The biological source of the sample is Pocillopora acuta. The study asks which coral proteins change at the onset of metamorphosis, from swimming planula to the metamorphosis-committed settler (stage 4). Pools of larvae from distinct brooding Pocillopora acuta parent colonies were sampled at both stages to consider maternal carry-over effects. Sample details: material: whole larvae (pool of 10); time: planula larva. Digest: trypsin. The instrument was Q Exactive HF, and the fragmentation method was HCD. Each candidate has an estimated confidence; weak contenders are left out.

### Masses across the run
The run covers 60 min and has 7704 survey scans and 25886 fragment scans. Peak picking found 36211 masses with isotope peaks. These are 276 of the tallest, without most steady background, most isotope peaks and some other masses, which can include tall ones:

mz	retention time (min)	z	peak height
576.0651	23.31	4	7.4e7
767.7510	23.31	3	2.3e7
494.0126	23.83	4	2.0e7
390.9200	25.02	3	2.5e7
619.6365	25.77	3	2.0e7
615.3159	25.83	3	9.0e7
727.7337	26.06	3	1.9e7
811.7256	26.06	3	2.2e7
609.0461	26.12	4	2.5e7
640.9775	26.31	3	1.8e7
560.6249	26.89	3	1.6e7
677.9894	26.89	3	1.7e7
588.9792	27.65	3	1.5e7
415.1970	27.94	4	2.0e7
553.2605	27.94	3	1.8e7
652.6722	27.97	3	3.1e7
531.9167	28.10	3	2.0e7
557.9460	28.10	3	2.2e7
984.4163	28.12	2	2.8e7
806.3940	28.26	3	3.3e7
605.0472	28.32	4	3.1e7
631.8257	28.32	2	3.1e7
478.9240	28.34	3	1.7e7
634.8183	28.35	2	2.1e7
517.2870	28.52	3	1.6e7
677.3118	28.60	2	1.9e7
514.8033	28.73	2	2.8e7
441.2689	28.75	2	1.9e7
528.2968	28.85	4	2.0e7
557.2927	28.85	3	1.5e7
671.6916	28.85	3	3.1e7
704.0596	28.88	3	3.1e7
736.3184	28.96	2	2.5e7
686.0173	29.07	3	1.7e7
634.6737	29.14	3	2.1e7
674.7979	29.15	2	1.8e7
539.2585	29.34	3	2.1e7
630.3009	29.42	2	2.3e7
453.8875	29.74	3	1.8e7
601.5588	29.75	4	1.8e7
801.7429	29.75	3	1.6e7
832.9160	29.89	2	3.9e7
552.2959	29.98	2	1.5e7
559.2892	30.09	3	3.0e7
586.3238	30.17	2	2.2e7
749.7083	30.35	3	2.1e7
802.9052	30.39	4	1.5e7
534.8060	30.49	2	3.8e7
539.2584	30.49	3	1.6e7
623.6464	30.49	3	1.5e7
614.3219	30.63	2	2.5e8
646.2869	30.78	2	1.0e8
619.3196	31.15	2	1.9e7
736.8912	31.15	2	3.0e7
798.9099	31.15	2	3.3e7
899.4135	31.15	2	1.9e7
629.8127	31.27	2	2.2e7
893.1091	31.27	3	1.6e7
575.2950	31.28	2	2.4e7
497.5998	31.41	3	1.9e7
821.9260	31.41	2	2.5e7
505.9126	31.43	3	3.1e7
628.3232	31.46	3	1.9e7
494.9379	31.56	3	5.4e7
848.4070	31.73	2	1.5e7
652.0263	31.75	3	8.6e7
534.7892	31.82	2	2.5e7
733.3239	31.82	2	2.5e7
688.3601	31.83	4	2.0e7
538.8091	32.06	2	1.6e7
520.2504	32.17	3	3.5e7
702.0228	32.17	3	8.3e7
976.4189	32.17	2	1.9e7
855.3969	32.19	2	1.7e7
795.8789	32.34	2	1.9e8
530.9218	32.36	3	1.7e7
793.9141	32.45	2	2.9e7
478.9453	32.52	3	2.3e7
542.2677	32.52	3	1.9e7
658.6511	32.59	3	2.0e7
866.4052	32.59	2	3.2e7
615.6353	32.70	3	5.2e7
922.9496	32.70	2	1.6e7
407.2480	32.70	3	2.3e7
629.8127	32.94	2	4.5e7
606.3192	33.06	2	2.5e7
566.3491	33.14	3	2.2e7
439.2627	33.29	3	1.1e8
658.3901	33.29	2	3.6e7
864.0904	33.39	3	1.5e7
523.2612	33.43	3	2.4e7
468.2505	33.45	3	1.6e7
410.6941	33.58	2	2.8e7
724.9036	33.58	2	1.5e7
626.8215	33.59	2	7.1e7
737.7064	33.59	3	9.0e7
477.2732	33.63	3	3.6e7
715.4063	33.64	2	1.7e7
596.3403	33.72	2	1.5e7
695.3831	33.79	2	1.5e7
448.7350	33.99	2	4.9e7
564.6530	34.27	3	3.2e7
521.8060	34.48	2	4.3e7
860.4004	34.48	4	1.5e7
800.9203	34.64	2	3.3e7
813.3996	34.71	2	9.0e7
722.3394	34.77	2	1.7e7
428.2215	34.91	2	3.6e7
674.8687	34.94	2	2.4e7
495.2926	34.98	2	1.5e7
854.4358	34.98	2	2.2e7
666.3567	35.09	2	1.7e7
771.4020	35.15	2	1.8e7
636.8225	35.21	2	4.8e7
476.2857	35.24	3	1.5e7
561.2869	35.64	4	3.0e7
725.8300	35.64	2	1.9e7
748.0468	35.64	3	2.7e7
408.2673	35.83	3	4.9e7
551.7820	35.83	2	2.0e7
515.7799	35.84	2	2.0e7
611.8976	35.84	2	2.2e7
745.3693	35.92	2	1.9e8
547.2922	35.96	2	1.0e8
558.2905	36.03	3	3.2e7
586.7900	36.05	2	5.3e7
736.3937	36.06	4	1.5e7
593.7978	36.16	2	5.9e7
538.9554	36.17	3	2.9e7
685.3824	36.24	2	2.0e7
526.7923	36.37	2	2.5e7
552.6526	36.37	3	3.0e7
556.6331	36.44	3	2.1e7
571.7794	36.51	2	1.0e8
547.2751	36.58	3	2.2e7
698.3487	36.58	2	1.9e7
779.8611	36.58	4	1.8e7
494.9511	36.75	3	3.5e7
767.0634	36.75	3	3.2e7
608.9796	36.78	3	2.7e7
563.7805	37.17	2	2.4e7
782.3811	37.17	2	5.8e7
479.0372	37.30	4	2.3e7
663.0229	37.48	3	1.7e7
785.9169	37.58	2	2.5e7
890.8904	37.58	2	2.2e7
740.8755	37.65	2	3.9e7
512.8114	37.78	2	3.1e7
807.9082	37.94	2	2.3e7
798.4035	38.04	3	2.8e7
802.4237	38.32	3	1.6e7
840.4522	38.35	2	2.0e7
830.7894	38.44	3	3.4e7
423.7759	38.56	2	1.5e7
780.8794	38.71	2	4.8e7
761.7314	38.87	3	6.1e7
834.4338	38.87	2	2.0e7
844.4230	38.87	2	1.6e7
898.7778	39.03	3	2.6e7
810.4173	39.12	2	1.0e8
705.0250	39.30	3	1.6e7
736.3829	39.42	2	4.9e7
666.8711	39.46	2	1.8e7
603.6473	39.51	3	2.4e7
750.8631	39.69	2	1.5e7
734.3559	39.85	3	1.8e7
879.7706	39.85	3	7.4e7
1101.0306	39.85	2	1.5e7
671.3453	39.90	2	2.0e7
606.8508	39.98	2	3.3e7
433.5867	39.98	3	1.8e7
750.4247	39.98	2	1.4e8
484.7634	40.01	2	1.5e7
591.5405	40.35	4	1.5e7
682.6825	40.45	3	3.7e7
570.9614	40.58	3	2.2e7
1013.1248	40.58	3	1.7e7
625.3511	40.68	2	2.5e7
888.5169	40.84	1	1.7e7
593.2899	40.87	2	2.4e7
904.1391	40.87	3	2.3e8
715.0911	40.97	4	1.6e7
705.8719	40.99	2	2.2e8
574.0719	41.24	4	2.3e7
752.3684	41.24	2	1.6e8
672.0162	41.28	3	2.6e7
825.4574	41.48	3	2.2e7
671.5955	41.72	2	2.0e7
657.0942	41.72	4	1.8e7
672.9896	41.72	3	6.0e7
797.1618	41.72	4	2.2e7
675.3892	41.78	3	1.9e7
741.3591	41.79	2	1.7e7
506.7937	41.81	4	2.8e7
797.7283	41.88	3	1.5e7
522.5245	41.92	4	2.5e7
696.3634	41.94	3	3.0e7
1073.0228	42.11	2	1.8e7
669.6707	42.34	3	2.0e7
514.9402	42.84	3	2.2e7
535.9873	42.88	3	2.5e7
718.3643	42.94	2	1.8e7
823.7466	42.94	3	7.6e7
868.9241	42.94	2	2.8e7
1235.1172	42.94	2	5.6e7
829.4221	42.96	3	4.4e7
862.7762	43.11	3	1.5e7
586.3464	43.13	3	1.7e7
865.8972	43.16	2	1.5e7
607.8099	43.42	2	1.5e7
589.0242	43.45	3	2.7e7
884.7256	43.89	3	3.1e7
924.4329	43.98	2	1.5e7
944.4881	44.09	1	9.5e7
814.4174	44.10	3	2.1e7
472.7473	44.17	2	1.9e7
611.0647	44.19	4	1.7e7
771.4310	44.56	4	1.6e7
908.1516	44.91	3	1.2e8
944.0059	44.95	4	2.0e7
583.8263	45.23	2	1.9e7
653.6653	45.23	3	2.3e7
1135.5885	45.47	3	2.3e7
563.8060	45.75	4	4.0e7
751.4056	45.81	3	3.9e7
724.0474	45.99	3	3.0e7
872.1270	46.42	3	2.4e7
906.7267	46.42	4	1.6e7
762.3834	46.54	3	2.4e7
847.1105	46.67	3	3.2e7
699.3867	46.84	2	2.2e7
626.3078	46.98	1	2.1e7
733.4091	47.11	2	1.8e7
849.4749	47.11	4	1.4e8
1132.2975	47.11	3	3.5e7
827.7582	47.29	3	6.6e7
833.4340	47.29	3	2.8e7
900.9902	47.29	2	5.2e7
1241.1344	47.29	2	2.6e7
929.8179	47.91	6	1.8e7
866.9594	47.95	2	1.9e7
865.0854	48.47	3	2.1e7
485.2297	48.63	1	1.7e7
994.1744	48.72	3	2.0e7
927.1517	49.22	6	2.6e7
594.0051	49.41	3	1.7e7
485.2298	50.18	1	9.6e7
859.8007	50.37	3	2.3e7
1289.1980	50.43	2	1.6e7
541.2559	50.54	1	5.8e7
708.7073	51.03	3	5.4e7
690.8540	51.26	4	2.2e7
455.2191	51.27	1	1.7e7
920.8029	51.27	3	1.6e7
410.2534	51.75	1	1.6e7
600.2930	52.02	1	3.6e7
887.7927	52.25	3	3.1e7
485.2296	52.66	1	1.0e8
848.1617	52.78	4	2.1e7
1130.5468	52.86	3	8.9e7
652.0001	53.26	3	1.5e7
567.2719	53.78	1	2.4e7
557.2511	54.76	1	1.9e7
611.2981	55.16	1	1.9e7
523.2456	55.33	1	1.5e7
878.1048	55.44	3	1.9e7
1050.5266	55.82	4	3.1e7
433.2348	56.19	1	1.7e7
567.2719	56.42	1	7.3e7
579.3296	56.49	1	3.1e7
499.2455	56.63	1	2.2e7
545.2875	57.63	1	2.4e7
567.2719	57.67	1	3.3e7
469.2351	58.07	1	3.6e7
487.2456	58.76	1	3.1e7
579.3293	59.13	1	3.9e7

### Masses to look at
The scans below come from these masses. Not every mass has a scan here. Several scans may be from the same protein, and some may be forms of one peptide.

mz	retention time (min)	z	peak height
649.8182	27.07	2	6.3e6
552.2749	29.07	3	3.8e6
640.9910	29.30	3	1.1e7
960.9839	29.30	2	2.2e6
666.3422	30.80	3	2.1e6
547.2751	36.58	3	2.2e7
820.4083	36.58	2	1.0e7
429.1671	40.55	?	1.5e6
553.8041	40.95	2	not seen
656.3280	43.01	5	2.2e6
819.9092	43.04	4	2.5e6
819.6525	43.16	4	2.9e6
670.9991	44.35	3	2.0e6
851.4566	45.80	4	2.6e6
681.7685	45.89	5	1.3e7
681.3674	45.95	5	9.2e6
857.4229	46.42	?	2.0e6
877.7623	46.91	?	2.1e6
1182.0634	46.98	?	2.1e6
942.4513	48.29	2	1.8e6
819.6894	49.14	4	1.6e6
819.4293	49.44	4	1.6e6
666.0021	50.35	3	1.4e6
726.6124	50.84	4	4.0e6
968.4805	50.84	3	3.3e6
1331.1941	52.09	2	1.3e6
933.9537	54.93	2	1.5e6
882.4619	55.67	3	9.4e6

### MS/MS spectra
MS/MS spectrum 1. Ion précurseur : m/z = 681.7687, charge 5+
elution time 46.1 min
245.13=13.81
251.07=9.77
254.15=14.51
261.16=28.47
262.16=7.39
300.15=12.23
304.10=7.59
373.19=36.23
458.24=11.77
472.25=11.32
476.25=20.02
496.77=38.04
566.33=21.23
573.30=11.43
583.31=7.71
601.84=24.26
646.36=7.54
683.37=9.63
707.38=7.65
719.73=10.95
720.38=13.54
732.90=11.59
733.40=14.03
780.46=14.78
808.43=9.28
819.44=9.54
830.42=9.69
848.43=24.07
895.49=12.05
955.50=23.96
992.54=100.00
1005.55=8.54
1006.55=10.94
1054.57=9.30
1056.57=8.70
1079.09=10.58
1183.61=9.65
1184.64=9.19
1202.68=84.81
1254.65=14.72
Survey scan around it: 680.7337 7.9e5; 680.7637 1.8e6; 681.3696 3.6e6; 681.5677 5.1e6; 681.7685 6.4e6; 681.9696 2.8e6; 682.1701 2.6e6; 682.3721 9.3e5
Best hit: FLSQPFQVAEVFTGHDGKLVPLPDTISGFKK selected as M+2
Conf.: very likely
Source protein: ATP synthase subunit beta (pdam_00005794, A0A3M6UVD6, Pocillopora damicornis)
Peak annotations: 992.54 [y9]; 1202.68 [y11]; 496.77 [y9(2+)]; 373.19 [int. QPF]; 261.16 [b2]; 601.84 [y11(2+)]; 848.43 [b7]; 566.33 [y5]; 476.25 [b4]; 780.46 [y7]; 245.13 [int. PF]; 720.38 [b6]; 300.15 [int. VAE]; 895.49 [y8]; 458.24 [b4-H2O]; 573.30 [b5]; 472.25 [int. PFQV]; 719.73 [y20(3+)]; 1079.09 [y20(2+)]; 830.42 [b7-H2O]; 819.44 [y23(3+)]; 1184.64 [y22-NH3(2+)]; 1005.55 [y19(2+)]

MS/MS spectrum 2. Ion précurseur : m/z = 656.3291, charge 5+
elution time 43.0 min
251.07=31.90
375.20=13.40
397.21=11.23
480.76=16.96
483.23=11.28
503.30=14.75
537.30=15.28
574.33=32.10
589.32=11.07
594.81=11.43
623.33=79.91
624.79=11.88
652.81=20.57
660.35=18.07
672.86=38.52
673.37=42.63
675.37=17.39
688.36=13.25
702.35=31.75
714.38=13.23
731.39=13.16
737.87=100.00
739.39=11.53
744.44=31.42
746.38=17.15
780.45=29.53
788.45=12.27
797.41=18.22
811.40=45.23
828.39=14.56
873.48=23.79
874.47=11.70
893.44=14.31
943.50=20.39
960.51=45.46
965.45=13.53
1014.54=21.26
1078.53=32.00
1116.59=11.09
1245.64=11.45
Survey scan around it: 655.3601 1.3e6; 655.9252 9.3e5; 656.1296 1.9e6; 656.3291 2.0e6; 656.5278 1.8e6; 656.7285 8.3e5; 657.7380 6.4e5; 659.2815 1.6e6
Best hit: ILHGEYDHLPEVAFYM(ox)VGDISEAVAKAER selected as M+2
Conf.: near certain
Source protein: ATP synthase subunit beta (pdam_00005794, A0A3M6UVD6, Pocillopora damicornis)
Peak annotations: 737.87 [b13(2+)]; 623.33 [y12(2+)]; 960.51 [y9]; 811.40 [b14(2+)]; 672.86 [y13(2+)]; 574.33 [y5]; 1078.53 [b9]; 702.35 [b12(2+)]; 744.44 [y7]; 873.48 [y8]; 652.81 [b11(2+)]; 746.38 [y14(2+)]; 480.76 [y9(2+)]; 537.30 [y10(2+)]; 503.30 [y4]; 828.39 [b7]; 965.45 [b8]; 375.20 [y3]; 714.38 [y14-CH4SO(2+)]; 1245.64 [y12]; 594.81 [y11(2+)]; 483.23 [b8(2+)]; 397.21 [int. PEVA]

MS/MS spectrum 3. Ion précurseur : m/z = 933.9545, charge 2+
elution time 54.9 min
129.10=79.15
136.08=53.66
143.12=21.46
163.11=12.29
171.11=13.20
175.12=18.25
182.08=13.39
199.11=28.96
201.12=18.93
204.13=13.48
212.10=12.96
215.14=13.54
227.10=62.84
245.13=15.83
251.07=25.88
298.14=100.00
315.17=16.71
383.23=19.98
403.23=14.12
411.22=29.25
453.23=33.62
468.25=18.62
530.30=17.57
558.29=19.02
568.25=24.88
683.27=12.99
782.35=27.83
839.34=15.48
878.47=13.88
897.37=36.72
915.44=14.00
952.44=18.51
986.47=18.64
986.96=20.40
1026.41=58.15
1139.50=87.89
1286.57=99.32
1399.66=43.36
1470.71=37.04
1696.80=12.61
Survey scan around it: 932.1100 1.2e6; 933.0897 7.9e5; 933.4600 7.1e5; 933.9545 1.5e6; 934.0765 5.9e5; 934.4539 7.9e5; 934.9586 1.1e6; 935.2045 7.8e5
Best hit: GIPEALFLEDVDDFMR
Conf.: near certain
Source protein: Prefoldin subunit 3 (pdam_00007334, A0A3M6V1L1, Pocillopora damicornis)
Peak annotations: 298.14 [int. PEA]; 1286.57 [y10]; 1139.50 [y9]; 227.10 [int. PE]; 1026.41 [y8]; 1399.66 [y11]; 1470.71 [y12]; 897.37 [y7]; 453.23 [y3]; 411.22 [int. IPEA]; 199.11 [int. PE-CO]; 782.35 [y6]; 568.25 [y4]; 143.12 [a2]; 558.29 [int. PEALF]; 468.25 [b5]; 175.12 [y1]; 171.11 [b2]; 683.27 [y5]; 1696.80 [y14]

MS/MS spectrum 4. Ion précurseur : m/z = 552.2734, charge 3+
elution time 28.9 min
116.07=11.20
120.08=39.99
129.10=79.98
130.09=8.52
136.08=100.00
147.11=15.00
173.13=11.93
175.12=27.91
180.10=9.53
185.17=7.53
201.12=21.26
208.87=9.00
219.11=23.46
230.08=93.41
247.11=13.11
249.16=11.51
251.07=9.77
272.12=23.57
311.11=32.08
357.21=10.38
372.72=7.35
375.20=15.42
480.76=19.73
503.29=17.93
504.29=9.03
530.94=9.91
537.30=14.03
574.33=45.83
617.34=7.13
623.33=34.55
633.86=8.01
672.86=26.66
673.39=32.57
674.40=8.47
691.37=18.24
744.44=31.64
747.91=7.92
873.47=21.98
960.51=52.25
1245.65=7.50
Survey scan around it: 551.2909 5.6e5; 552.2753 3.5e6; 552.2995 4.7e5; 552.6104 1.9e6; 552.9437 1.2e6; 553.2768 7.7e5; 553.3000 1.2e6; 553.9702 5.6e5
Best hit: YM(ox)VGDISEAVAKAER
Conf.: near certain
Source protein: ATP synthase subunit beta (pdam_00005794, A0A3M6UVD6, Pocillopora damicornis)
Peak annotations: 136.08 [Y immonium]; 960.51 [y9]; 574.33 [y5]; 623.33 [y12(2+)]; 311.11 [b2]; 744.44 [y7]; 175.12 [y1]; 672.86 [y13(2+)]; 272.12 [int. VGD]; 873.47 [y8]; 201.12 [int. IS]; 480.76 [y9(2+)]; 503.29 [y4]; 375.20 [y3]; 537.30 [y10(2+)]; 247.11 [b2-CH4SO]; 173.13 [int. IS-CO]; 530.94 [p-CH4SO(3+)]; 1245.65 [y12]; 372.72 [y7(2+)]

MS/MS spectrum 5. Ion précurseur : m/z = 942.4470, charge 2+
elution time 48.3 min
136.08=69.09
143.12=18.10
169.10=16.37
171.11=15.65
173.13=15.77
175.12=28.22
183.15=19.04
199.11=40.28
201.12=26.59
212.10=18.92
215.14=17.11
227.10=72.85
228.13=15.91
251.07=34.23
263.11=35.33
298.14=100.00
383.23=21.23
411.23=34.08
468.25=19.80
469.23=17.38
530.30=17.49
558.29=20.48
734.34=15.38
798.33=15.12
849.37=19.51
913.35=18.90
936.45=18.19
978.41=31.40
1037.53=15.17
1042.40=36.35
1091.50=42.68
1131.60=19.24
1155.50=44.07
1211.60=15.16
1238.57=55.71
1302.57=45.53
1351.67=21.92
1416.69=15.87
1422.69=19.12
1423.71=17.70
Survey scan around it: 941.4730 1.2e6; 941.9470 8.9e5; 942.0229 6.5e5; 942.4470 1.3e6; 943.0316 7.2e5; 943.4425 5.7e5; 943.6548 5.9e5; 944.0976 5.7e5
Best hit: GIPEALFLEDVDDFM(ox)R selected as M+1
Conf.: near certain
Source protein: Prefoldin subunit 3 (pdam_00007334, A0A3M6V1L1, Pocillopora damicornis)
Peak annotations: 298.14 [int. PEA]; 1238.57 [y10-CH4SO]; 1302.57 [y10]; 1155.50 [y9]; 1091.50 [y9-CH4SO]; 1042.40 [y8]; 411.23 [int. IPEA]; 978.41 [y8-CH4SO]; 175.12 [y1]; 558.29 [int. PEALF]; 468.25 [b5]; 849.37 [y7-CH4SO]; 1422.69 [y12-CH4SO]; 143.12 [a2]; 469.23 [y3]; 171.11 [b2]; 734.34 [y6-CH4SO]

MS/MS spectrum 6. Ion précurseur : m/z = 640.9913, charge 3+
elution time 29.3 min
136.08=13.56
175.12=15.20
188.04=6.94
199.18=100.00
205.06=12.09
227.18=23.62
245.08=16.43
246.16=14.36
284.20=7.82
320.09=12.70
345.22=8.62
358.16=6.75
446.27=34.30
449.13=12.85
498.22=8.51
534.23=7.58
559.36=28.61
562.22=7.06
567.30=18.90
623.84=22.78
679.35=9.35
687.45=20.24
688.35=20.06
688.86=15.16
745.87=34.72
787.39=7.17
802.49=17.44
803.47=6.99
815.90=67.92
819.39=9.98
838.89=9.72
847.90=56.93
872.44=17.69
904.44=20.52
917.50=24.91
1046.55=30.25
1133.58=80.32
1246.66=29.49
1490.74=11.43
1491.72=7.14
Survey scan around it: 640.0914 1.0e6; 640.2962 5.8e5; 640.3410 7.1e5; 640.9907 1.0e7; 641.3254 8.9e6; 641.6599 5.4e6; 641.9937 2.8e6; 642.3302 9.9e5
Best hit: ILGM(ox)DELSEDDKLTVAR
Conf.: near certain
Source protein: ATP synthase subunit beta (pdam_00005794, A0A3M6UVD6, Pocillopora damicornis)
Peak annotations: 199.18 [a2]; 1133.58 [y10]; 815.90 [y15-CH4SO(2+)]; 847.90 [y15(2+)]; 745.87 [y13(2+)]; 446.27 [y4]; 1046.55 [y9]; 1246.66 [y11]; 559.36 [y5]; 917.50 [y8]; 227.18 [b2]; 623.84 [y11(2+)]; 904.44 [y16(2+)]; 687.45 [y6]; 688.35 [y12(2+)]; 567.30 [y10(2+)]; 872.44 [y16-CH4SO(2+)]; 802.49 [y7]; 245.08 [int. DE]; 175.12 [y1]; 246.16 [y2]; 449.13 [int. GM(ox)DE]; 320.09 [int. GM(ox)D]; 205.06 [int. GM(ox)]; 1490.74 [y13]; 819.39 [y14(2+)]; 838.89 [y15-H2O(2+)]; 679.35 [y12-H2O(2+)]; 345.22 [y3]; 284.20 [b3]; 787.39 [y14-CH4SO(2+)]; 358.16 [int. DEL]

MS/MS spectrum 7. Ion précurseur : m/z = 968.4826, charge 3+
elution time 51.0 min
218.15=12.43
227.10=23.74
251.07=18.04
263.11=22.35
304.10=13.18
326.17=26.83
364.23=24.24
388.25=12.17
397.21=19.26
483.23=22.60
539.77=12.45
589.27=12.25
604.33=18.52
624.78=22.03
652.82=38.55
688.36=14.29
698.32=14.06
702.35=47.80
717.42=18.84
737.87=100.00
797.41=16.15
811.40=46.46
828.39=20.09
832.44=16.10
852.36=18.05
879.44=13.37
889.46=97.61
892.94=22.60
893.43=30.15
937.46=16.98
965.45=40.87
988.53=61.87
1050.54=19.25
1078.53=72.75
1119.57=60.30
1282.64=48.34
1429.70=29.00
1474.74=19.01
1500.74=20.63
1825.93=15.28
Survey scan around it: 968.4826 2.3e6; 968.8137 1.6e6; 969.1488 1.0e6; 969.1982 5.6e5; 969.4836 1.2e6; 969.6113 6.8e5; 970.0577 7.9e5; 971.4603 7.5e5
Best hit: ILHGEYDHLPEVAFYMVGDISEAVAK
Conf.: near certain
Source protein: ATP synthase subunit beta (pdam_00005794, A0A3M6UVD6, Pocillopora damicornis)
Peak annotations: 737.87 [b13(2+)]; 889.46 [y9]; 1078.53 [b9]; 988.53 [y10]; 1119.57 [y11]; 1282.64 [y12]; 702.35 [b12(2+)]; 811.40 [b14(2+)]; 965.45 [b8]; 652.82 [b11(2+)]; 893.43 [b15(2+) 13C]; 1429.70 [y13]; 326.17 [int. PEV]; 364.23 [b3]; 227.10 [int. PE]; 483.23 [b8(2+)]; 892.94 [b15(2+)]; 1500.74 [y14]; 828.39 [b7]; 397.21 [int. PEVA]; 1050.54 [a9]; 1474.74 [b13]; 717.42 [y7]; 604.33 [y6]; 937.46 [a8]; 832.44 [y8]; 539.77 [b9(2+)]; 218.15 [y2]; 388.25 [y4]

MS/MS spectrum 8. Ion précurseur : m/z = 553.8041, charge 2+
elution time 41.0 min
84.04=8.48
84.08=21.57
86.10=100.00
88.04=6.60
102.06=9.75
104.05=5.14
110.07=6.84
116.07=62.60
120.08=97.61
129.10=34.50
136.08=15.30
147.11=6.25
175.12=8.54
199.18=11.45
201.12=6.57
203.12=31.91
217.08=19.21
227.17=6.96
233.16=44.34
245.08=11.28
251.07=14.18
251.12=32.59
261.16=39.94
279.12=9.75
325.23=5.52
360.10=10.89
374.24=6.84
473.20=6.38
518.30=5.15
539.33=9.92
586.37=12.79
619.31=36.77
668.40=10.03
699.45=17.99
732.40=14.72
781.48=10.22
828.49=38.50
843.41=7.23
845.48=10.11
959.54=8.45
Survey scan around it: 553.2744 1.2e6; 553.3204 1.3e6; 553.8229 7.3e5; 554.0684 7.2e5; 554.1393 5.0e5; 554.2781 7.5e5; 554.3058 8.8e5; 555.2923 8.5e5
Best hit: FMELNLLAR
Conf.: near certain
Source protein: Prefoldin subunit 3 (pdam_00007334, A0A3M6V1L1, Pocillopora damicornis)
Peak annotations: 86.10 [L/I immonium]; 120.08 [F immonium]; 828.49 [y7]; 251.12 [a2]; 699.45 [y6]; 586.37 [y5]; 199.18 [int. LL-CO]; 102.06 [E immonium]; 279.12 [b2]; 175.12 [y1]; 84.04 [E-H2O immonium]; 959.54 [y8]; 227.17 [int. LL]; 104.05 [M immonium]

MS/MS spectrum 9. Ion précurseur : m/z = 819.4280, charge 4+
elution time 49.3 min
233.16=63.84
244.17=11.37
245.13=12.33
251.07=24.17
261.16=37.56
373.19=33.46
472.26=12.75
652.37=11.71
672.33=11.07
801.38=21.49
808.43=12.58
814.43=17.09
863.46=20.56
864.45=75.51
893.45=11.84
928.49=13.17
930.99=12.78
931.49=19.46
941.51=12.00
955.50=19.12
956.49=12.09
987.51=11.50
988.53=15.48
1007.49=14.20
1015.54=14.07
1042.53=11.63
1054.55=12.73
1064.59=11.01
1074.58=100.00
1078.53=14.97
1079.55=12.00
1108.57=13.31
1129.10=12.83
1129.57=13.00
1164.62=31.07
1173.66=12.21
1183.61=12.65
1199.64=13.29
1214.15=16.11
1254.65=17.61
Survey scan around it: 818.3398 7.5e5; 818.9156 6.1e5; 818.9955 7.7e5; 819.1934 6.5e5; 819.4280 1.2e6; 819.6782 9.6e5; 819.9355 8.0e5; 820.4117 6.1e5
Best hit: FLSQPFQVAEVFTGHDGKLVPLPDTISGFK
Conf.: very likely
Source protein: ATP synthase subunit beta (pdam_00005794, A0A3M6UVD6, Pocillopora damicornis)
Peak annotations: 1074.58 [y10]; 864.45 [y8]; 233.16 [a2]; 261.16 [b2]; 373.19 [int. QPF]; 1164.62 [y22(2+)]; 1214.15 [y23(2+)]; 1129.57 [b10-H2O]; 1129.10 [y21(2+)]; 245.13 [int. PF]; 1173.66 [y11]; 941.51 [y18(2+)]; 893.45 [b16-H2O(2+)]; 652.37 [y6]; 1042.53 [b19-H2O(2+)]; 672.33 [int. PFQVAE]; 1064.59 [y20(2+)]

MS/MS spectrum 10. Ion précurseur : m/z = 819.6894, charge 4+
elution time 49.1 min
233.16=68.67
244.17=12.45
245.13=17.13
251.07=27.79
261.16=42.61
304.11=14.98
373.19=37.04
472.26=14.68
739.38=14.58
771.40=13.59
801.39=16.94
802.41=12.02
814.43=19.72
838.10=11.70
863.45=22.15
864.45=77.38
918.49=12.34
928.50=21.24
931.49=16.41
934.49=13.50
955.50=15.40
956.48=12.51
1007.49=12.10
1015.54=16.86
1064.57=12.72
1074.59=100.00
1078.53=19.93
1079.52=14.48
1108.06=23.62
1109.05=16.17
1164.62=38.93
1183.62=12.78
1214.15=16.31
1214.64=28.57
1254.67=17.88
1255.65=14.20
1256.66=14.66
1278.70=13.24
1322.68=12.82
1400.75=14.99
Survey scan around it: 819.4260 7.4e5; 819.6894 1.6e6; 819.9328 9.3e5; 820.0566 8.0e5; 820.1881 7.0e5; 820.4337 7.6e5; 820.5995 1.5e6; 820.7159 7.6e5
Best hit: FLSQPFQVAEVFTGHDGKLVPLPDTISGFK selected as M+1
Conf.: toss-up
Source protein: ATP synthase subunit beta (pdam_00005794, A0A3M6UVD6, Pocillopora damicornis), if the peptide is right
Peak annotations: 1074.59 [y10]; 864.45 [y8]; 233.16 [a2]; 261.16 [b2]; 1164.62 [y22(2+)]; 373.19 [int. QPF]; 1214.64 [y23(2+) 13C]; 1254.67 [b23(2+)]; 245.13 [int. PF]; 1214.15 [y23(2+)]; 472.26 [int. PFQV]

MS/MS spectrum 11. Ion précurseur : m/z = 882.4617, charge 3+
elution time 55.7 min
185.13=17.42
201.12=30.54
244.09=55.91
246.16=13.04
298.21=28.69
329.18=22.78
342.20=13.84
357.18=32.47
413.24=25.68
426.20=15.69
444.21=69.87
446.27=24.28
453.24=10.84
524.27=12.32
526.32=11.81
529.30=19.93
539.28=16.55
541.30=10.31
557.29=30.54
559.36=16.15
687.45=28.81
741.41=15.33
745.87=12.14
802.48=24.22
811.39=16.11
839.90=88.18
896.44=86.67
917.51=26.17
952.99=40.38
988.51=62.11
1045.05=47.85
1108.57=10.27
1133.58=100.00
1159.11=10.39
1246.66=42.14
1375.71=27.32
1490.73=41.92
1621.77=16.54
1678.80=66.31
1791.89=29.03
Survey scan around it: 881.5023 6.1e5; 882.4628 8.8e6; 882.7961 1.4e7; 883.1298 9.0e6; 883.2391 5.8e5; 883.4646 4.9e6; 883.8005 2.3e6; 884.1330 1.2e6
Against scan 6, the neutral mass is about 724.41 Da heavier. Recurring here: that scan's y5, y6, y7, y8, y10, y11, y13 and y13(2+).
Best hit: SLQDIIAILGMDELSEDDKLTVAR
Conf.: near certain
Source protein: ATP synthase subunit beta (pdam_00005794, A0A3M6UVD6, Pocillopora damicornis)
Peak annotations: 1133.58 [y10]; 839.90 [y15(2+)]; 896.44 [y16(2+)]; 444.21 [b4]; 1678.80 [y15]; 988.51 [y18(2+)]; 244.09 [int. QD]; 1045.05 [y19(2+)]; 1246.66 [y11]; 1490.73 [y13]; 952.99 [y17(2+)]; 357.18 [int. LQD]; 201.12 [b2]; 557.29 [b5]; 1791.89 [y16]; 687.45 [y6]; 298.21 [int. IIA]; 1375.71 [y12]; 917.51 [y8]; 413.24 [int. DIIA]; 446.27 [y4]; 802.48 [y7]; 329.18 [b3]; 529.30 [a5]; 185.13 [int. IA]; 539.28 [b5-H2O]; 1621.77 [y14]; 559.36 [y5]; 811.39 [y14(2+)]; 426.20 [b4-H2O]; 741.41 [b7]; 342.20 [int. DII]; 246.16 [y2]; 745.87 [y13(2+)]; 1159.11 [y21(2+)]

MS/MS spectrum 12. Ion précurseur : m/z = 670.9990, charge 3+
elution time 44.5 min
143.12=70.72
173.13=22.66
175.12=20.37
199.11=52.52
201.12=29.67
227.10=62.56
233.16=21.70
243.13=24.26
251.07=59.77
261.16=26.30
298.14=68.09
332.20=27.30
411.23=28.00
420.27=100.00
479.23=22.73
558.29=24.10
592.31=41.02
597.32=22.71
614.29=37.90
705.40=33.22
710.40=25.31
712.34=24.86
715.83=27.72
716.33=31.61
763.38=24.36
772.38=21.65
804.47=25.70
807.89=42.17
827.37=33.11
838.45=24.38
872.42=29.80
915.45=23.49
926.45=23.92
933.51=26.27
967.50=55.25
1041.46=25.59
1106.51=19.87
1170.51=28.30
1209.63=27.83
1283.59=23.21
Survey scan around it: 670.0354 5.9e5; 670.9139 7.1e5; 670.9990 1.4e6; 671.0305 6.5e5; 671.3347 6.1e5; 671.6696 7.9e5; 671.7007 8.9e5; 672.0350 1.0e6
Against scan 3, this peptide measures about 144.08 Da heavier. Moved by the same mass: that scan's y3 to 597.32 (y4 here), y4 to 712.34 (y5 here), y5 to 827.37 (y6 here), y6 to 926.45 (y7 here), y7 to 1041.46 (y8 here).
Best hit: GIPEALFLEDVDDFM(ox)RK
Conf.: near certain
Source protein: Prefoldin subunit 3 (pdam_00007334, A0A3M6V1L1, Pocillopora damicornis)
Peak annotations: 143.12 [a2]; 298.14 [int. PEA]; 807.89 [y13(2+)]; 614.29 [y15(3+)]; 827.37 [y6]; 716.33 [y11(2+) 13C]; 872.42 [y14(2+)]; 1170.51 [y9]; 411.23 [int. IPEA]; 715.83 [y11(2+)]; 332.20 [int. ALF]; 1041.46 [y8]; 712.34 [y5]; 763.38 [y12-H2O(2+)]; 558.29 [int. PEALF]; 926.45 [y7]; 1283.59 [y10]; 597.32 [y4]; 772.38 [y12(2+)]; 1106.51 [y9-CH4SO]
Likely co-fragmented peptide: FVIHNVQELEVLLM(ox)ANK, 3+, precursor 671.70. Ions: 261.16 [y2]; 479.23 [y4]; 592.31 [y5]; 705.40 [y6]; 710.40 [b6]; 804.47 [y7]; 838.45 [b7]; 933.51 [y8]; 967.50 [b8]; 1209.63 [b10]

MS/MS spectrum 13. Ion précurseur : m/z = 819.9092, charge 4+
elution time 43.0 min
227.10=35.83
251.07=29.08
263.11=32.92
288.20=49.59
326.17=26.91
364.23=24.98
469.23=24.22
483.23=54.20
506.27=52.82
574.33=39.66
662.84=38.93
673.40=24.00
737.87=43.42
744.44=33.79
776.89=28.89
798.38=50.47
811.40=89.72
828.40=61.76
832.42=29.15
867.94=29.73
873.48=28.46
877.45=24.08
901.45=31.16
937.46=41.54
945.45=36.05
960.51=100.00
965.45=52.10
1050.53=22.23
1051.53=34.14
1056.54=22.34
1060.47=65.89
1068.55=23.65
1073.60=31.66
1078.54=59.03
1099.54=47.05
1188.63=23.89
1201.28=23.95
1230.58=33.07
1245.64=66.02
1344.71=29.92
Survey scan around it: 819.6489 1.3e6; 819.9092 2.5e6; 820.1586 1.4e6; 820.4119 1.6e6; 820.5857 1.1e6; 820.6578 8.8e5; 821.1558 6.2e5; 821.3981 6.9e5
Best hit: ILHGEYDHLPEVAFYM(ox)VGDISEAVAKAER selected as M+1
Conf.: near certain
Source protein: ATP synthase subunit beta (pdam_00005794, A0A3M6UVD6, Pocillopora damicornis)
Peak annotations: 960.51 [y9]; 811.40 [b14(2+)]; 1245.64 [y12]; 828.40 [b7]; 1078.54 [b9]; 483.23 [b8(2+)]; 965.45 [b8]; 1099.54 [y20(2+)]; 737.87 [b13(2+)]; 937.46 [a8]; 574.33 [y5]; 227.10 [int. PE]; 744.44 [y7]; 1073.60 [y10]; 901.45 [y16(2+)]; 1344.71 [y13]; 873.48 [y8]; 326.17 [int. PEV]; 364.23 [b3]; 673.40 [y6]; 1188.63 [y11]

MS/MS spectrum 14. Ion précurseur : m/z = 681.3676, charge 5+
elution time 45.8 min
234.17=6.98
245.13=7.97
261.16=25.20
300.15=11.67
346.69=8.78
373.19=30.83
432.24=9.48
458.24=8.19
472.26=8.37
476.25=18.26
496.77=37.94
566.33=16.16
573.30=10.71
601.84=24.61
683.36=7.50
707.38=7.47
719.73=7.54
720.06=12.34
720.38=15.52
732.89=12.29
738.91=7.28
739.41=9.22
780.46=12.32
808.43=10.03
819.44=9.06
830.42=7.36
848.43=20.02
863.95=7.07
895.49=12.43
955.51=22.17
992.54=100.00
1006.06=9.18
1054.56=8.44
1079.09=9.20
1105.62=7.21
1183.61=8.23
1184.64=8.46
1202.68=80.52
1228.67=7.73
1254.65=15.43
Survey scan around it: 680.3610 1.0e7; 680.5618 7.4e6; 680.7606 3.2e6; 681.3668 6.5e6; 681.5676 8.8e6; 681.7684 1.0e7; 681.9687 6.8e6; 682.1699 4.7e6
Against scan 9, the neutral mass is about 128.12 Da heavier. The peaks in common include that scan's b2. Moved by the same mass, divided by the ion's charge: that scan's y10 to 1202.68 (y11 here), y22(2+) to 1228.67 (y23(2+) here).
Best hit: FLSQPFQVAEVFTGHDGKLVPLPDTISGFKK
Conf.: very likely
Source protein: ATP synthase subunit beta (pdam_00005794, A0A3M6UVD6, Pocillopora damicornis)
Peak annotations: 992.54 [y9]; 1202.68 [y11]; 496.77 [y9(2+)]; 373.19 [int. QPF]; 261.16 [b2]; 601.84 [y11(2+)]; 848.43 [b7]; 476.25 [b4]; 566.33 [y5]; 720.38 [b6]; 895.49 [y8]; 720.06 [y20(3+) 13C]; 780.46 [y7]; 300.15 [int. VAE]; 573.30 [b5]; 1079.09 [y20(2+)]; 819.44 [y23(3+)]; 1184.64 [y22-NH3(2+)]; 472.26 [int. PFQV]; 458.24 [b4-H2O]; 245.13 [int. PF]; 1228.67 [y23(2+)]; 719.73 [y20(3+)]; 830.42 [b7-H2O]; 1105.62 [y10]

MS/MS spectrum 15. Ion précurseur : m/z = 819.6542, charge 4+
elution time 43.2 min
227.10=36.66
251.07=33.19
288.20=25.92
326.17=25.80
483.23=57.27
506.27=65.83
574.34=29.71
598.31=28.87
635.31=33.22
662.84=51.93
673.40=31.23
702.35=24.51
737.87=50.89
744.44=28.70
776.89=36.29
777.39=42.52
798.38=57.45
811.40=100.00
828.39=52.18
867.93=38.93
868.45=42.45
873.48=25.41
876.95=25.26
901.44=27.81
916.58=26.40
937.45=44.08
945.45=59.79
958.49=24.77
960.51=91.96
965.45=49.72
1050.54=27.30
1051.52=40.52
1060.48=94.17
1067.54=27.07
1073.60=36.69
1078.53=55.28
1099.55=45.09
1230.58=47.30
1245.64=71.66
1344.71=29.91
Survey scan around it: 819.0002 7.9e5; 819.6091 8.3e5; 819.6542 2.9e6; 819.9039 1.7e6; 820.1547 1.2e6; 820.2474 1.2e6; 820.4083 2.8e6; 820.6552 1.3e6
Compared with scan 4, this peptide measures about 1620.79 Da heavier. Shared peaks include that scan's y5, y7, y8, y9 and y12.
Best hit: ILHGEYDHLPEVAFYM(ox)VGDISEAVAKAER
Conf.: near certain
Source protein: ATP synthase subunit beta (pdam_00005794, A0A3M6UVD6, Pocillopora damicornis)
Peak annotations: 811.40 [b14(2+)]; 960.51 [y9]; 1245.64 [y12]; 483.23 [b8(2+)]; 1078.53 [b9]; 828.39 [b7]; 737.87 [b13(2+)]; 965.45 [b8]; 1099.55 [y20(2+)]; 937.45 [a8]; 1073.60 [y10]; 227.10 [int. PE]; 673.40 [y6]; 1344.71 [y13]; 574.34 [y5]; 744.44 [y7]; 901.44 [y16(2+)]; 1050.54 [a9]; 1067.54 [y20-CH4SO(2+)]; 326.17 [int. PEV]; 873.48 [y8]; 702.35 [b12(2+)]

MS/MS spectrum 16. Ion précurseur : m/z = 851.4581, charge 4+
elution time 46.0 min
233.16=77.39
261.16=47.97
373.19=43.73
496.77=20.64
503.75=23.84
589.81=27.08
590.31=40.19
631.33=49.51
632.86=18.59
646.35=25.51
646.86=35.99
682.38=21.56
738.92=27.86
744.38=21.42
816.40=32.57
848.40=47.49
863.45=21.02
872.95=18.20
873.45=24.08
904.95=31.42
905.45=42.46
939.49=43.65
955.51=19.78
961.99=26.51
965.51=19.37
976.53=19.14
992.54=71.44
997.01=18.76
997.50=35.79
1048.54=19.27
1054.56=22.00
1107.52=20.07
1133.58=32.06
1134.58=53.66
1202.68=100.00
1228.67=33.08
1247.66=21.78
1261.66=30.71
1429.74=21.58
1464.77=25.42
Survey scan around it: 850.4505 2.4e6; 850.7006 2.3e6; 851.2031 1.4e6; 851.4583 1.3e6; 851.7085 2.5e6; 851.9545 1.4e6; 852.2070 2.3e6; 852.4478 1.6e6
The same neutral mass as scan 14, in a different charge state and at about the same time. Recurring here: scan 14's b2, y9, y9(2+), y11 and y23(2+).
Best hit: FLSQPFQVAEVFTGHDGKLVPLPDTISGFKK
Conf.: toss-up
Source protein: ATP synthase subunit beta (pdam_00005794, A0A3M6UVD6, Pocillopora damicornis), if the peptide is right
Peak annotations: 1202.68 [y11]; 233.16 [a2]; 992.54 [y9]; 261.16 [b2]; 373.19 [int. QPF]; 1228.67 [y23(2+)]; 496.77 [y9(2+)]; 976.53 [y27(3+)]

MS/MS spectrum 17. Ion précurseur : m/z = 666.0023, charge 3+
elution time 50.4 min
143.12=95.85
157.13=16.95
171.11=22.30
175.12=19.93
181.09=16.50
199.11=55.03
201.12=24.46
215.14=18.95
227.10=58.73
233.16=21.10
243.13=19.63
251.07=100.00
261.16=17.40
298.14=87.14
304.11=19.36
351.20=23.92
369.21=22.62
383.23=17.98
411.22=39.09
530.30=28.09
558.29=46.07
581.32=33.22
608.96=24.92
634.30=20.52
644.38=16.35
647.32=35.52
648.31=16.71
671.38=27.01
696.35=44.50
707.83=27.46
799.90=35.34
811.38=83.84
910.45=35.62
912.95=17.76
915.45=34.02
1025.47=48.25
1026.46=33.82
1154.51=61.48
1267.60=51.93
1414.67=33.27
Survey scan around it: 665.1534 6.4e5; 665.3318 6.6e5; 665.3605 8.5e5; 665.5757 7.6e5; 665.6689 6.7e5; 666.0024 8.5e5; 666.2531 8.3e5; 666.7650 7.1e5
Best hit: GIPEALFLEDVDDFMRK selected as M+1
Conf.: near certain
Source protein: Prefoldin subunit 3 (pdam_00007334, A0A3M6V1L1, Pocillopora damicornis)
Peak annotations: 143.12 [a2]; 298.14 [int. PEA]; 811.38 [y6]; 1154.51 [y9]; 227.10 [int. PE]; 199.11 [int. PE-CO]; 1267.60 [y10]; 1025.47 [y8]; 558.29 [int. PEALF]; 696.35 [y5]; 411.22 [int. IPEA]; 910.45 [y7]; 799.90 [y13(2+)]; 1414.67 [b13]; 707.83 [y11(2+)]; 671.38 [int. PEALFL]; 608.96 [y15(3+)]; 171.11 [b2]; 233.16 [int. LF-CO]; 634.30 [y10(2+)]; 243.13 [int. LE]; 215.14 [int. LE-CO]; 912.95 [y15(2+)]; 261.16 [int. LF]

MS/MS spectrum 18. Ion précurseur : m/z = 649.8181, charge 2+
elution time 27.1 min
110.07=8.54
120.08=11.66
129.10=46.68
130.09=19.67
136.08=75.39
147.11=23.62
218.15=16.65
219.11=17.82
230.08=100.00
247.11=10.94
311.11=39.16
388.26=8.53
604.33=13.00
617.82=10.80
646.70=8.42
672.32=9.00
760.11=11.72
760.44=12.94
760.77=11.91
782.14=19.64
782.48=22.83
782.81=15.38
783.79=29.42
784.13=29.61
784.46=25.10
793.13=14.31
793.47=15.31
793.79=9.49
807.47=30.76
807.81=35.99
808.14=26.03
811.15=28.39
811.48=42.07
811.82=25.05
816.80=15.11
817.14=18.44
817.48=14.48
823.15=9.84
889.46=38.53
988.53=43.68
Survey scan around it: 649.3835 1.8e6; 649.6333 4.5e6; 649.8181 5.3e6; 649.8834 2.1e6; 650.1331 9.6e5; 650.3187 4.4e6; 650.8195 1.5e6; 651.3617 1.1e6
Against scan 4, this peptide measures about 356.18 Da lighter. The peaks in common include scan 4's b2. Moved by the same mass: scan 4's y4 to 147.11 (y1 here), y5 to 218.15 (y2 here), y7 to 388.26 (y4 here), y9 to 604.33 (y6 here), y12 to 889.46 (y9 here).
Best hit: YM(ox)VGDISEAVAK
Conf.: near certain
Source protein: ATP synthase subunit beta (pdam_00005794, A0A3M6UVD6, Pocillopora damicornis)
Peak annotations: 136.08 [Y immonium]; 129.10 [y1-H2O]; 988.53 [y10]; 311.11 [b2]; 889.46 [y9]; 147.11 [y1]; 130.09 [y1-NH3]; 218.15 [y2]; 604.33 [y6]; 247.11 [b2-CH4SO]; 617.82 [p-CH4SO(2+)]; 388.26 [y4]

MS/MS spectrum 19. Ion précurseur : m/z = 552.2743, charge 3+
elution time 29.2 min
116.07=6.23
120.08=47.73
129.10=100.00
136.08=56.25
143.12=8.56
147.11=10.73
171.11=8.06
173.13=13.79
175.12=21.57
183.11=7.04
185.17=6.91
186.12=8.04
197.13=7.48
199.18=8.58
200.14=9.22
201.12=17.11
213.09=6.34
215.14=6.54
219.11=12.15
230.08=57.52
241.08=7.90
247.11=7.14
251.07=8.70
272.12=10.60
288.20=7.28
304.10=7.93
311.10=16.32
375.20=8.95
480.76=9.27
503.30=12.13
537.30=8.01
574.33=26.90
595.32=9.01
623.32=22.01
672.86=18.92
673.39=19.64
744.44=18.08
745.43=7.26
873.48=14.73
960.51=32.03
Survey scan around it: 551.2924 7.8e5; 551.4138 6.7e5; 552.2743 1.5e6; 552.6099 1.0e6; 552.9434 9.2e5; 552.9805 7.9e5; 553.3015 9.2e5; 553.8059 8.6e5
The same precursor as scan 4 and at about the same time. Recurring here: scan 4's y5, y7, y8, y9, y9(2+), y10(2+), y12(2+) and y13(2+).
Best hit: YM(ox)VGDISEAVAKAER
Conf.: near certain
Source protein: ATP synthase subunit beta (pdam_00005794, A0A3M6UVD6, Pocillopora damicornis)
Peak annotations: 136.08 [Y immonium]; 960.51 [y9]; 574.33 [y5]; 623.32 [y12(2+)]; 175.12 [y1]; 673.39 [y6]; 672.86 [y13(2+)]; 744.44 [y7]; 201.12 [int. IS]; 311.10 [b2]; 873.48 [y8]; 173.13 [int. IS-CO]; 503.30 [y4]; 272.12 [int. VGD]; 480.76 [y9(2+)]; 200.14 [int. AK]; 375.20 [y3]; 143.12 [int. AV-CO]; 171.11 [int. AV]; 537.30 [y10(2+)]; 247.11 [b2-CH4SO]; 183.11 [int. IS-H2O]

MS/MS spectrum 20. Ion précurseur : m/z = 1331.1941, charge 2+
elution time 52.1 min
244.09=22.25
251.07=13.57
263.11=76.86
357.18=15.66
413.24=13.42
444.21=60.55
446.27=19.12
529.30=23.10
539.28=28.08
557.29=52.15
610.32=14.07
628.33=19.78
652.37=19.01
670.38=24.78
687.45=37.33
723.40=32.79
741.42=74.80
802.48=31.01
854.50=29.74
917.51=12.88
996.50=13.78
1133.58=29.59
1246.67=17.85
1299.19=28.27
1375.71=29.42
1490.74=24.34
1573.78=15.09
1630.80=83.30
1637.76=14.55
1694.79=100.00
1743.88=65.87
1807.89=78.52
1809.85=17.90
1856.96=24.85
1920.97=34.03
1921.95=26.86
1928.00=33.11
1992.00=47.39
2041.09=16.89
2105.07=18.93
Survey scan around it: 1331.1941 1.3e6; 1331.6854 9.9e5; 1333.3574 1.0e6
Relative to scan 11, the neutral mass is about 16.01 Da heavier. The peaks in common include that scan's y4, y6, y7, y8, y10, y11, y12 and y13. Moved by the same mass, divided by the ion's charge: scan 11's y14 to 1637.76, y15 to 1694.79, y16 to 1807.89, y18(2+) to 996.50.
Best hit: SLQDIIAILGM(ox)DELSEDDKLTVAR
Conf.: very likely
Source protein: ATP synthase subunit beta (pdam_00005794, A0A3M6UVD6, Pocillopora damicornis)
Peak annotations: 1694.79 [y15]; 1630.80 [y15-CH4SO]; 1807.89 [y16]; 741.42 [b7]; 1743.88 [y16-CH4SO]; 444.21 [b4]; 557.29 [b5]; 1992.00 [y18]; 687.45 [y6]; 1920.97 [y17]; 1928.00 [y18-CH4SO]; 723.40 [b7-H2O]; 802.48 [y7]; 854.50 [b8]; 1133.58 [y10]; 1375.71 [y12]; 1299.19 [p-CH4SO(2+)]; 539.28 [b5-H2O]; 1856.96 [y17-CH4SO]; 670.38 [b6]; 1490.74 [y13]; 529.30 [a5]; 244.09 [int. QD]; 446.27 [y4]; 652.37 [b6-H2O]; 2105.07 [y19]; 1246.67 [y11]; 2041.09 [y19-CH4SO]; 357.18 [int. LQD]; 1573.78 [y14-CH4SO]; 1637.76 [y14]; 996.50 [y18(2+)]; 413.24 [int. DIIA]; 917.51 [y8]

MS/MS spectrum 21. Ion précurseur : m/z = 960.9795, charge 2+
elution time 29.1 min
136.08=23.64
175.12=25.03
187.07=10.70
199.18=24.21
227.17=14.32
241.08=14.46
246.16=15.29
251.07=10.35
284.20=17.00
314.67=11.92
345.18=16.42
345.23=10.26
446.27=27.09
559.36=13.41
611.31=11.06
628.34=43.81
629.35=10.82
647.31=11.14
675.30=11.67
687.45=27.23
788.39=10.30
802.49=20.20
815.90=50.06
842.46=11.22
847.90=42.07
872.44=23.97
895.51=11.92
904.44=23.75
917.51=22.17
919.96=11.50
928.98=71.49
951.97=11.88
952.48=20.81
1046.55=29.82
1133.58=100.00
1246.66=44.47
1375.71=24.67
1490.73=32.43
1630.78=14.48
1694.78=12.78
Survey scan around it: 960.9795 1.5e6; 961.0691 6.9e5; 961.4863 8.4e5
The same neutral mass as scan 6, in a different charge state and at about the same time. The peaks in common include that scan's y7, y8, y9, y10, y11, y13, y15(2+) and y16(2+).
Best hit: ILGM(ox)DELSEDDKLTVAR
Conf.: near certain
Source protein: ATP synthase subunit beta (pdam_00005794, A0A3M6UVD6, Pocillopora damicornis)
Peak annotations: 1133.58 [y10]; 928.98 [p-CH4SO(2+)]; 815.90 [y15-CH4SO(2+)]; 1246.66 [y11]; 847.90 [y15(2+)]; 1490.73 [y13]; 1046.55 [y9]; 687.45 [y6]; 446.27 [y4]; 175.12 [y1]; 1375.71 [y12]; 199.18 [a2]; 872.44 [y16-CH4SO(2+)]; 904.44 [y16(2+)]; 917.51 [y8]; 952.48 [p-NH3(2+)]; 802.49 [y7]; 284.20 [b3]; 246.16 [y2]; 1630.78 [y15-CH4SO]; 227.17 [b2]; 559.36 [y5]; 1694.78 [y15]; 951.97 [p-H2O(2+)]; 675.30 [b6]; 647.31 [a6]; 611.31 [b6-CH4SO]; 788.39 [b7]; 345.23 [y3]

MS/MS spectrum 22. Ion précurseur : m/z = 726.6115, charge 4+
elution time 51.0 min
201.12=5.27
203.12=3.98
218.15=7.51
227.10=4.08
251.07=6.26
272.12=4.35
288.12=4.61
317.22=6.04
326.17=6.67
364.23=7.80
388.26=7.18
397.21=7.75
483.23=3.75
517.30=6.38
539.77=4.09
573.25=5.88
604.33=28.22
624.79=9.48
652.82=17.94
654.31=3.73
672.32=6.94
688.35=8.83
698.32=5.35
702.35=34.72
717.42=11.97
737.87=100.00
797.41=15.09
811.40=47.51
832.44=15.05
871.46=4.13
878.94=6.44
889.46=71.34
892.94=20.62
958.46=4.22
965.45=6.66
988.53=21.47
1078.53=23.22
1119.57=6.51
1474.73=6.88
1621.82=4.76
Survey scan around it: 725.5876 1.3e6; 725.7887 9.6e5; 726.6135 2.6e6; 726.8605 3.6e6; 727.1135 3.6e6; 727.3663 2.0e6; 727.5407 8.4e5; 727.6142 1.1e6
Same neutral mass as scan 7, in a different charge state and at about the same time. The peaks in common include that scan's y2, y4, y6, y7, y8, y9, y10 and y11.
Best hit: ILHGEYDHLPEVAFYMVGDISEAVAK
Conf.: near certain
Source protein: ATP synthase subunit beta (pdam_00005794, A0A3M6UVD6, Pocillopora damicornis)
Peak annotations: 737.87 [b13(2+)]; 889.46 [y9]; 811.40 [b14(2+)]; 702.35 [b12(2+)]; 604.33 [y6]; 1078.53 [b9]; 988.53 [y10]; 892.94 [b15(2+)]; 652.82 [b11(2+)]; 832.44 [y8]; 717.42 [y7]; 364.23 [b3]; 397.21 [int. PEVA]; 218.15 [y2]; 388.26 [y4]; 1474.73 [b13]; 326.17 [int. PEV]; 965.45 [b8]; 1119.57 [y11]; 517.30 [y5]; 317.22 [y3]; 201.12 [y2-NH3]; 288.12 [int. SEA]; 272.12 [int. VGD]; 958.46 [b16(2+)]; 871.46 [y9-H2O]; 539.77 [b9(2+)]; 227.10 [int. PE]; 483.23 [b8(2+)]

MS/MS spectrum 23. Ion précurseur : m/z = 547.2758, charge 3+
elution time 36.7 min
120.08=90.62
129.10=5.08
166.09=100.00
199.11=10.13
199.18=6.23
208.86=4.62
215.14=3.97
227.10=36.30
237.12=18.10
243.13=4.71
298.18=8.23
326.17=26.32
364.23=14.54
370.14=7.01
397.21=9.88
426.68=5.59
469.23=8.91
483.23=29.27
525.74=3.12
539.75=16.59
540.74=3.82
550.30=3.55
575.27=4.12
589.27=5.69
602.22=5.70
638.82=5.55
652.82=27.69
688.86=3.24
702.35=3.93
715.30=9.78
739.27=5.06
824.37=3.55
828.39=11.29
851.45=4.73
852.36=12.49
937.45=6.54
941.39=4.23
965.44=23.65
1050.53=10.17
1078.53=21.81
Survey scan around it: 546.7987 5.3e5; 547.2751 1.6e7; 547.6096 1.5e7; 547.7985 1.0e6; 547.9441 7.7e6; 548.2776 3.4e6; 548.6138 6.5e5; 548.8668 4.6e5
Compared with scan 22, this peptide measures about 1263.61 Da lighter. Recurring here: that scan's b3, b8, b8(2+), b9, b11(2+) and b12(2+).
Best hit: ILHGEYDHLPEVAF
Conf.: near certain
Source protein: ATP synthase subunit beta (pdam_00005794, A0A3M6UVD6, Pocillopora damicornis)
Peak annotations: 166.09 [y1]; 120.08 [F immonium]; 227.10 [int. PE]; 483.23 [b8(2+)]; 652.82 [b11(2+)]; 326.17 [int. PEV]; 965.44 [b8]; 1078.53 [b9]; 237.12 [y2]; 364.23 [b3]; 828.39 [b7]; 1050.53 [a9]; 199.11 [int. PE-CO]; 397.21 [int. PEVA]; 937.45 [a8]; 199.18 [a2]; 702.35 [b12(2+)]; 550.30 [b5]

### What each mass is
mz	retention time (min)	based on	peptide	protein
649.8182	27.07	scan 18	YM(ox)VGDISEAVAK	ATP synthase subunit beta (A0A3M6UVD6)
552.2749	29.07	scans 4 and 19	YM(ox)VGDISEAVAKAER	ATP synthase subunit beta (A0A3M6UVD6)
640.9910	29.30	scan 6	ILGM(ox)DELSEDDKLTVAR	ATP synthase subunit beta (A0A3M6UVD6)
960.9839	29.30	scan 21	ILGM(ox)DELSEDDKLTVAR	ATP synthase subunit beta (A0A3M6UVD6)
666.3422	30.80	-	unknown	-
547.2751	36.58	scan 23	ILHGEYDHLPEVAF	ATP synthase subunit beta (A0A3M6UVD6)
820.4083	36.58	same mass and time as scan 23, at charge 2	ILHGEYDHLPEVAF	ATP synthase subunit beta (A0A3M6UVD6)
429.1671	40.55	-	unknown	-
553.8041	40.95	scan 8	FMELNLLAR	Prefoldin subunit 3 (A0A3M6V1L1)
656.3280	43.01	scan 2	ILHGEYDHLPEVAFYM(ox)VGDISEAVAKAER selected as M+2	ATP synthase subunit beta (A0A3M6UVD6)
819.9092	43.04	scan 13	ILHGEYDHLPEVAFYM(ox)VGDISEAVAKAER selected as M+1	ATP synthase subunit beta (A0A3M6UVD6)
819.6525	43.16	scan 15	ILHGEYDHLPEVAFYM(ox)VGDISEAVAKAER	ATP synthase subunit beta (A0A3M6UVD6)
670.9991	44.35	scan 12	GIPEALFLEDVDDFM(ox)RK	Prefoldin subunit 3 (A0A3M6V1L1)
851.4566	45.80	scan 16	FLSQPFQVAEVFTGHDGKLVPLPDTISGFKK (uncertain)	ATP synthase subunit beta (A0A3M6UVD6), if the peptide is right
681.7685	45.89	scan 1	FLSQPFQVAEVFTGHDGKLVPLPDTISGFKK selected as M+2	ATP synthase subunit beta (A0A3M6UVD6)
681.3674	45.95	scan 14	FLSQPFQVAEVFTGHDGKLVPLPDTISGFKK	ATP synthase subunit beta (A0A3M6UVD6)
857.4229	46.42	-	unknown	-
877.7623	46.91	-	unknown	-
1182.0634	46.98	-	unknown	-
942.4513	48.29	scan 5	GIPEALFLEDVDDFM(ox)R selected as M+1	Prefoldin subunit 3 (A0A3M6V1L1)
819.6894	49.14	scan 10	FLSQPFQVAEVFTGHDGKLVPLPDTISGFK selected as M+1 (uncertain)	ATP synthase subunit beta (A0A3M6UVD6), if the peptide is right
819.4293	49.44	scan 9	FLSQPFQVAEVFTGHDGKLVPLPDTISGFK	ATP synthase subunit beta (A0A3M6UVD6)
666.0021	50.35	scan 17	GIPEALFLEDVDDFMRK selected as M+1	Prefoldin subunit 3 (A0A3M6V1L1)
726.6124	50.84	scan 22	ILHGEYDHLPEVAFYMVGDISEAVAK	ATP synthase subunit beta (A0A3M6UVD6)
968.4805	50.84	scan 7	ILHGEYDHLPEVAFYMVGDISEAVAK	ATP synthase subunit beta (A0A3M6UVD6)
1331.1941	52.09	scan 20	SLQDIIAILGM(ox)DELSEDDKLTVAR	ATP synthase subunit beta (A0A3M6UVD6)
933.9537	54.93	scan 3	GIPEALFLEDVDDFMR	Prefoldin subunit 3 (A0A3M6V1L1)
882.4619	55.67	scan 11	SLQDIIAILGMDELSEDDKLTVAR	ATP synthase subunit beta (A0A3M6UVD6)

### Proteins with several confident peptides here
- Scans 1, 2, 4, 6, 7, 9, 11, 13, 14, 15, 18, 19, 20, 21, 22 and 23: 9 peptides of ATP synthase subunit beta (pdam_00005794, A0A3M6UVD6, Pocillopora damicornis). These scans cover residues 447-470 and 477-536 of its 542 residues. Scans 10 and 16 may belong here too.
- Scans 3, 5, 8, 12 and 17: 3 peptides of Prefoldin subunit 3 (pdam_00007334, A0A3M6V1L1, Pocillopora damicornis). These scans cover residues 27-43 and 65-73 of its 199 residues.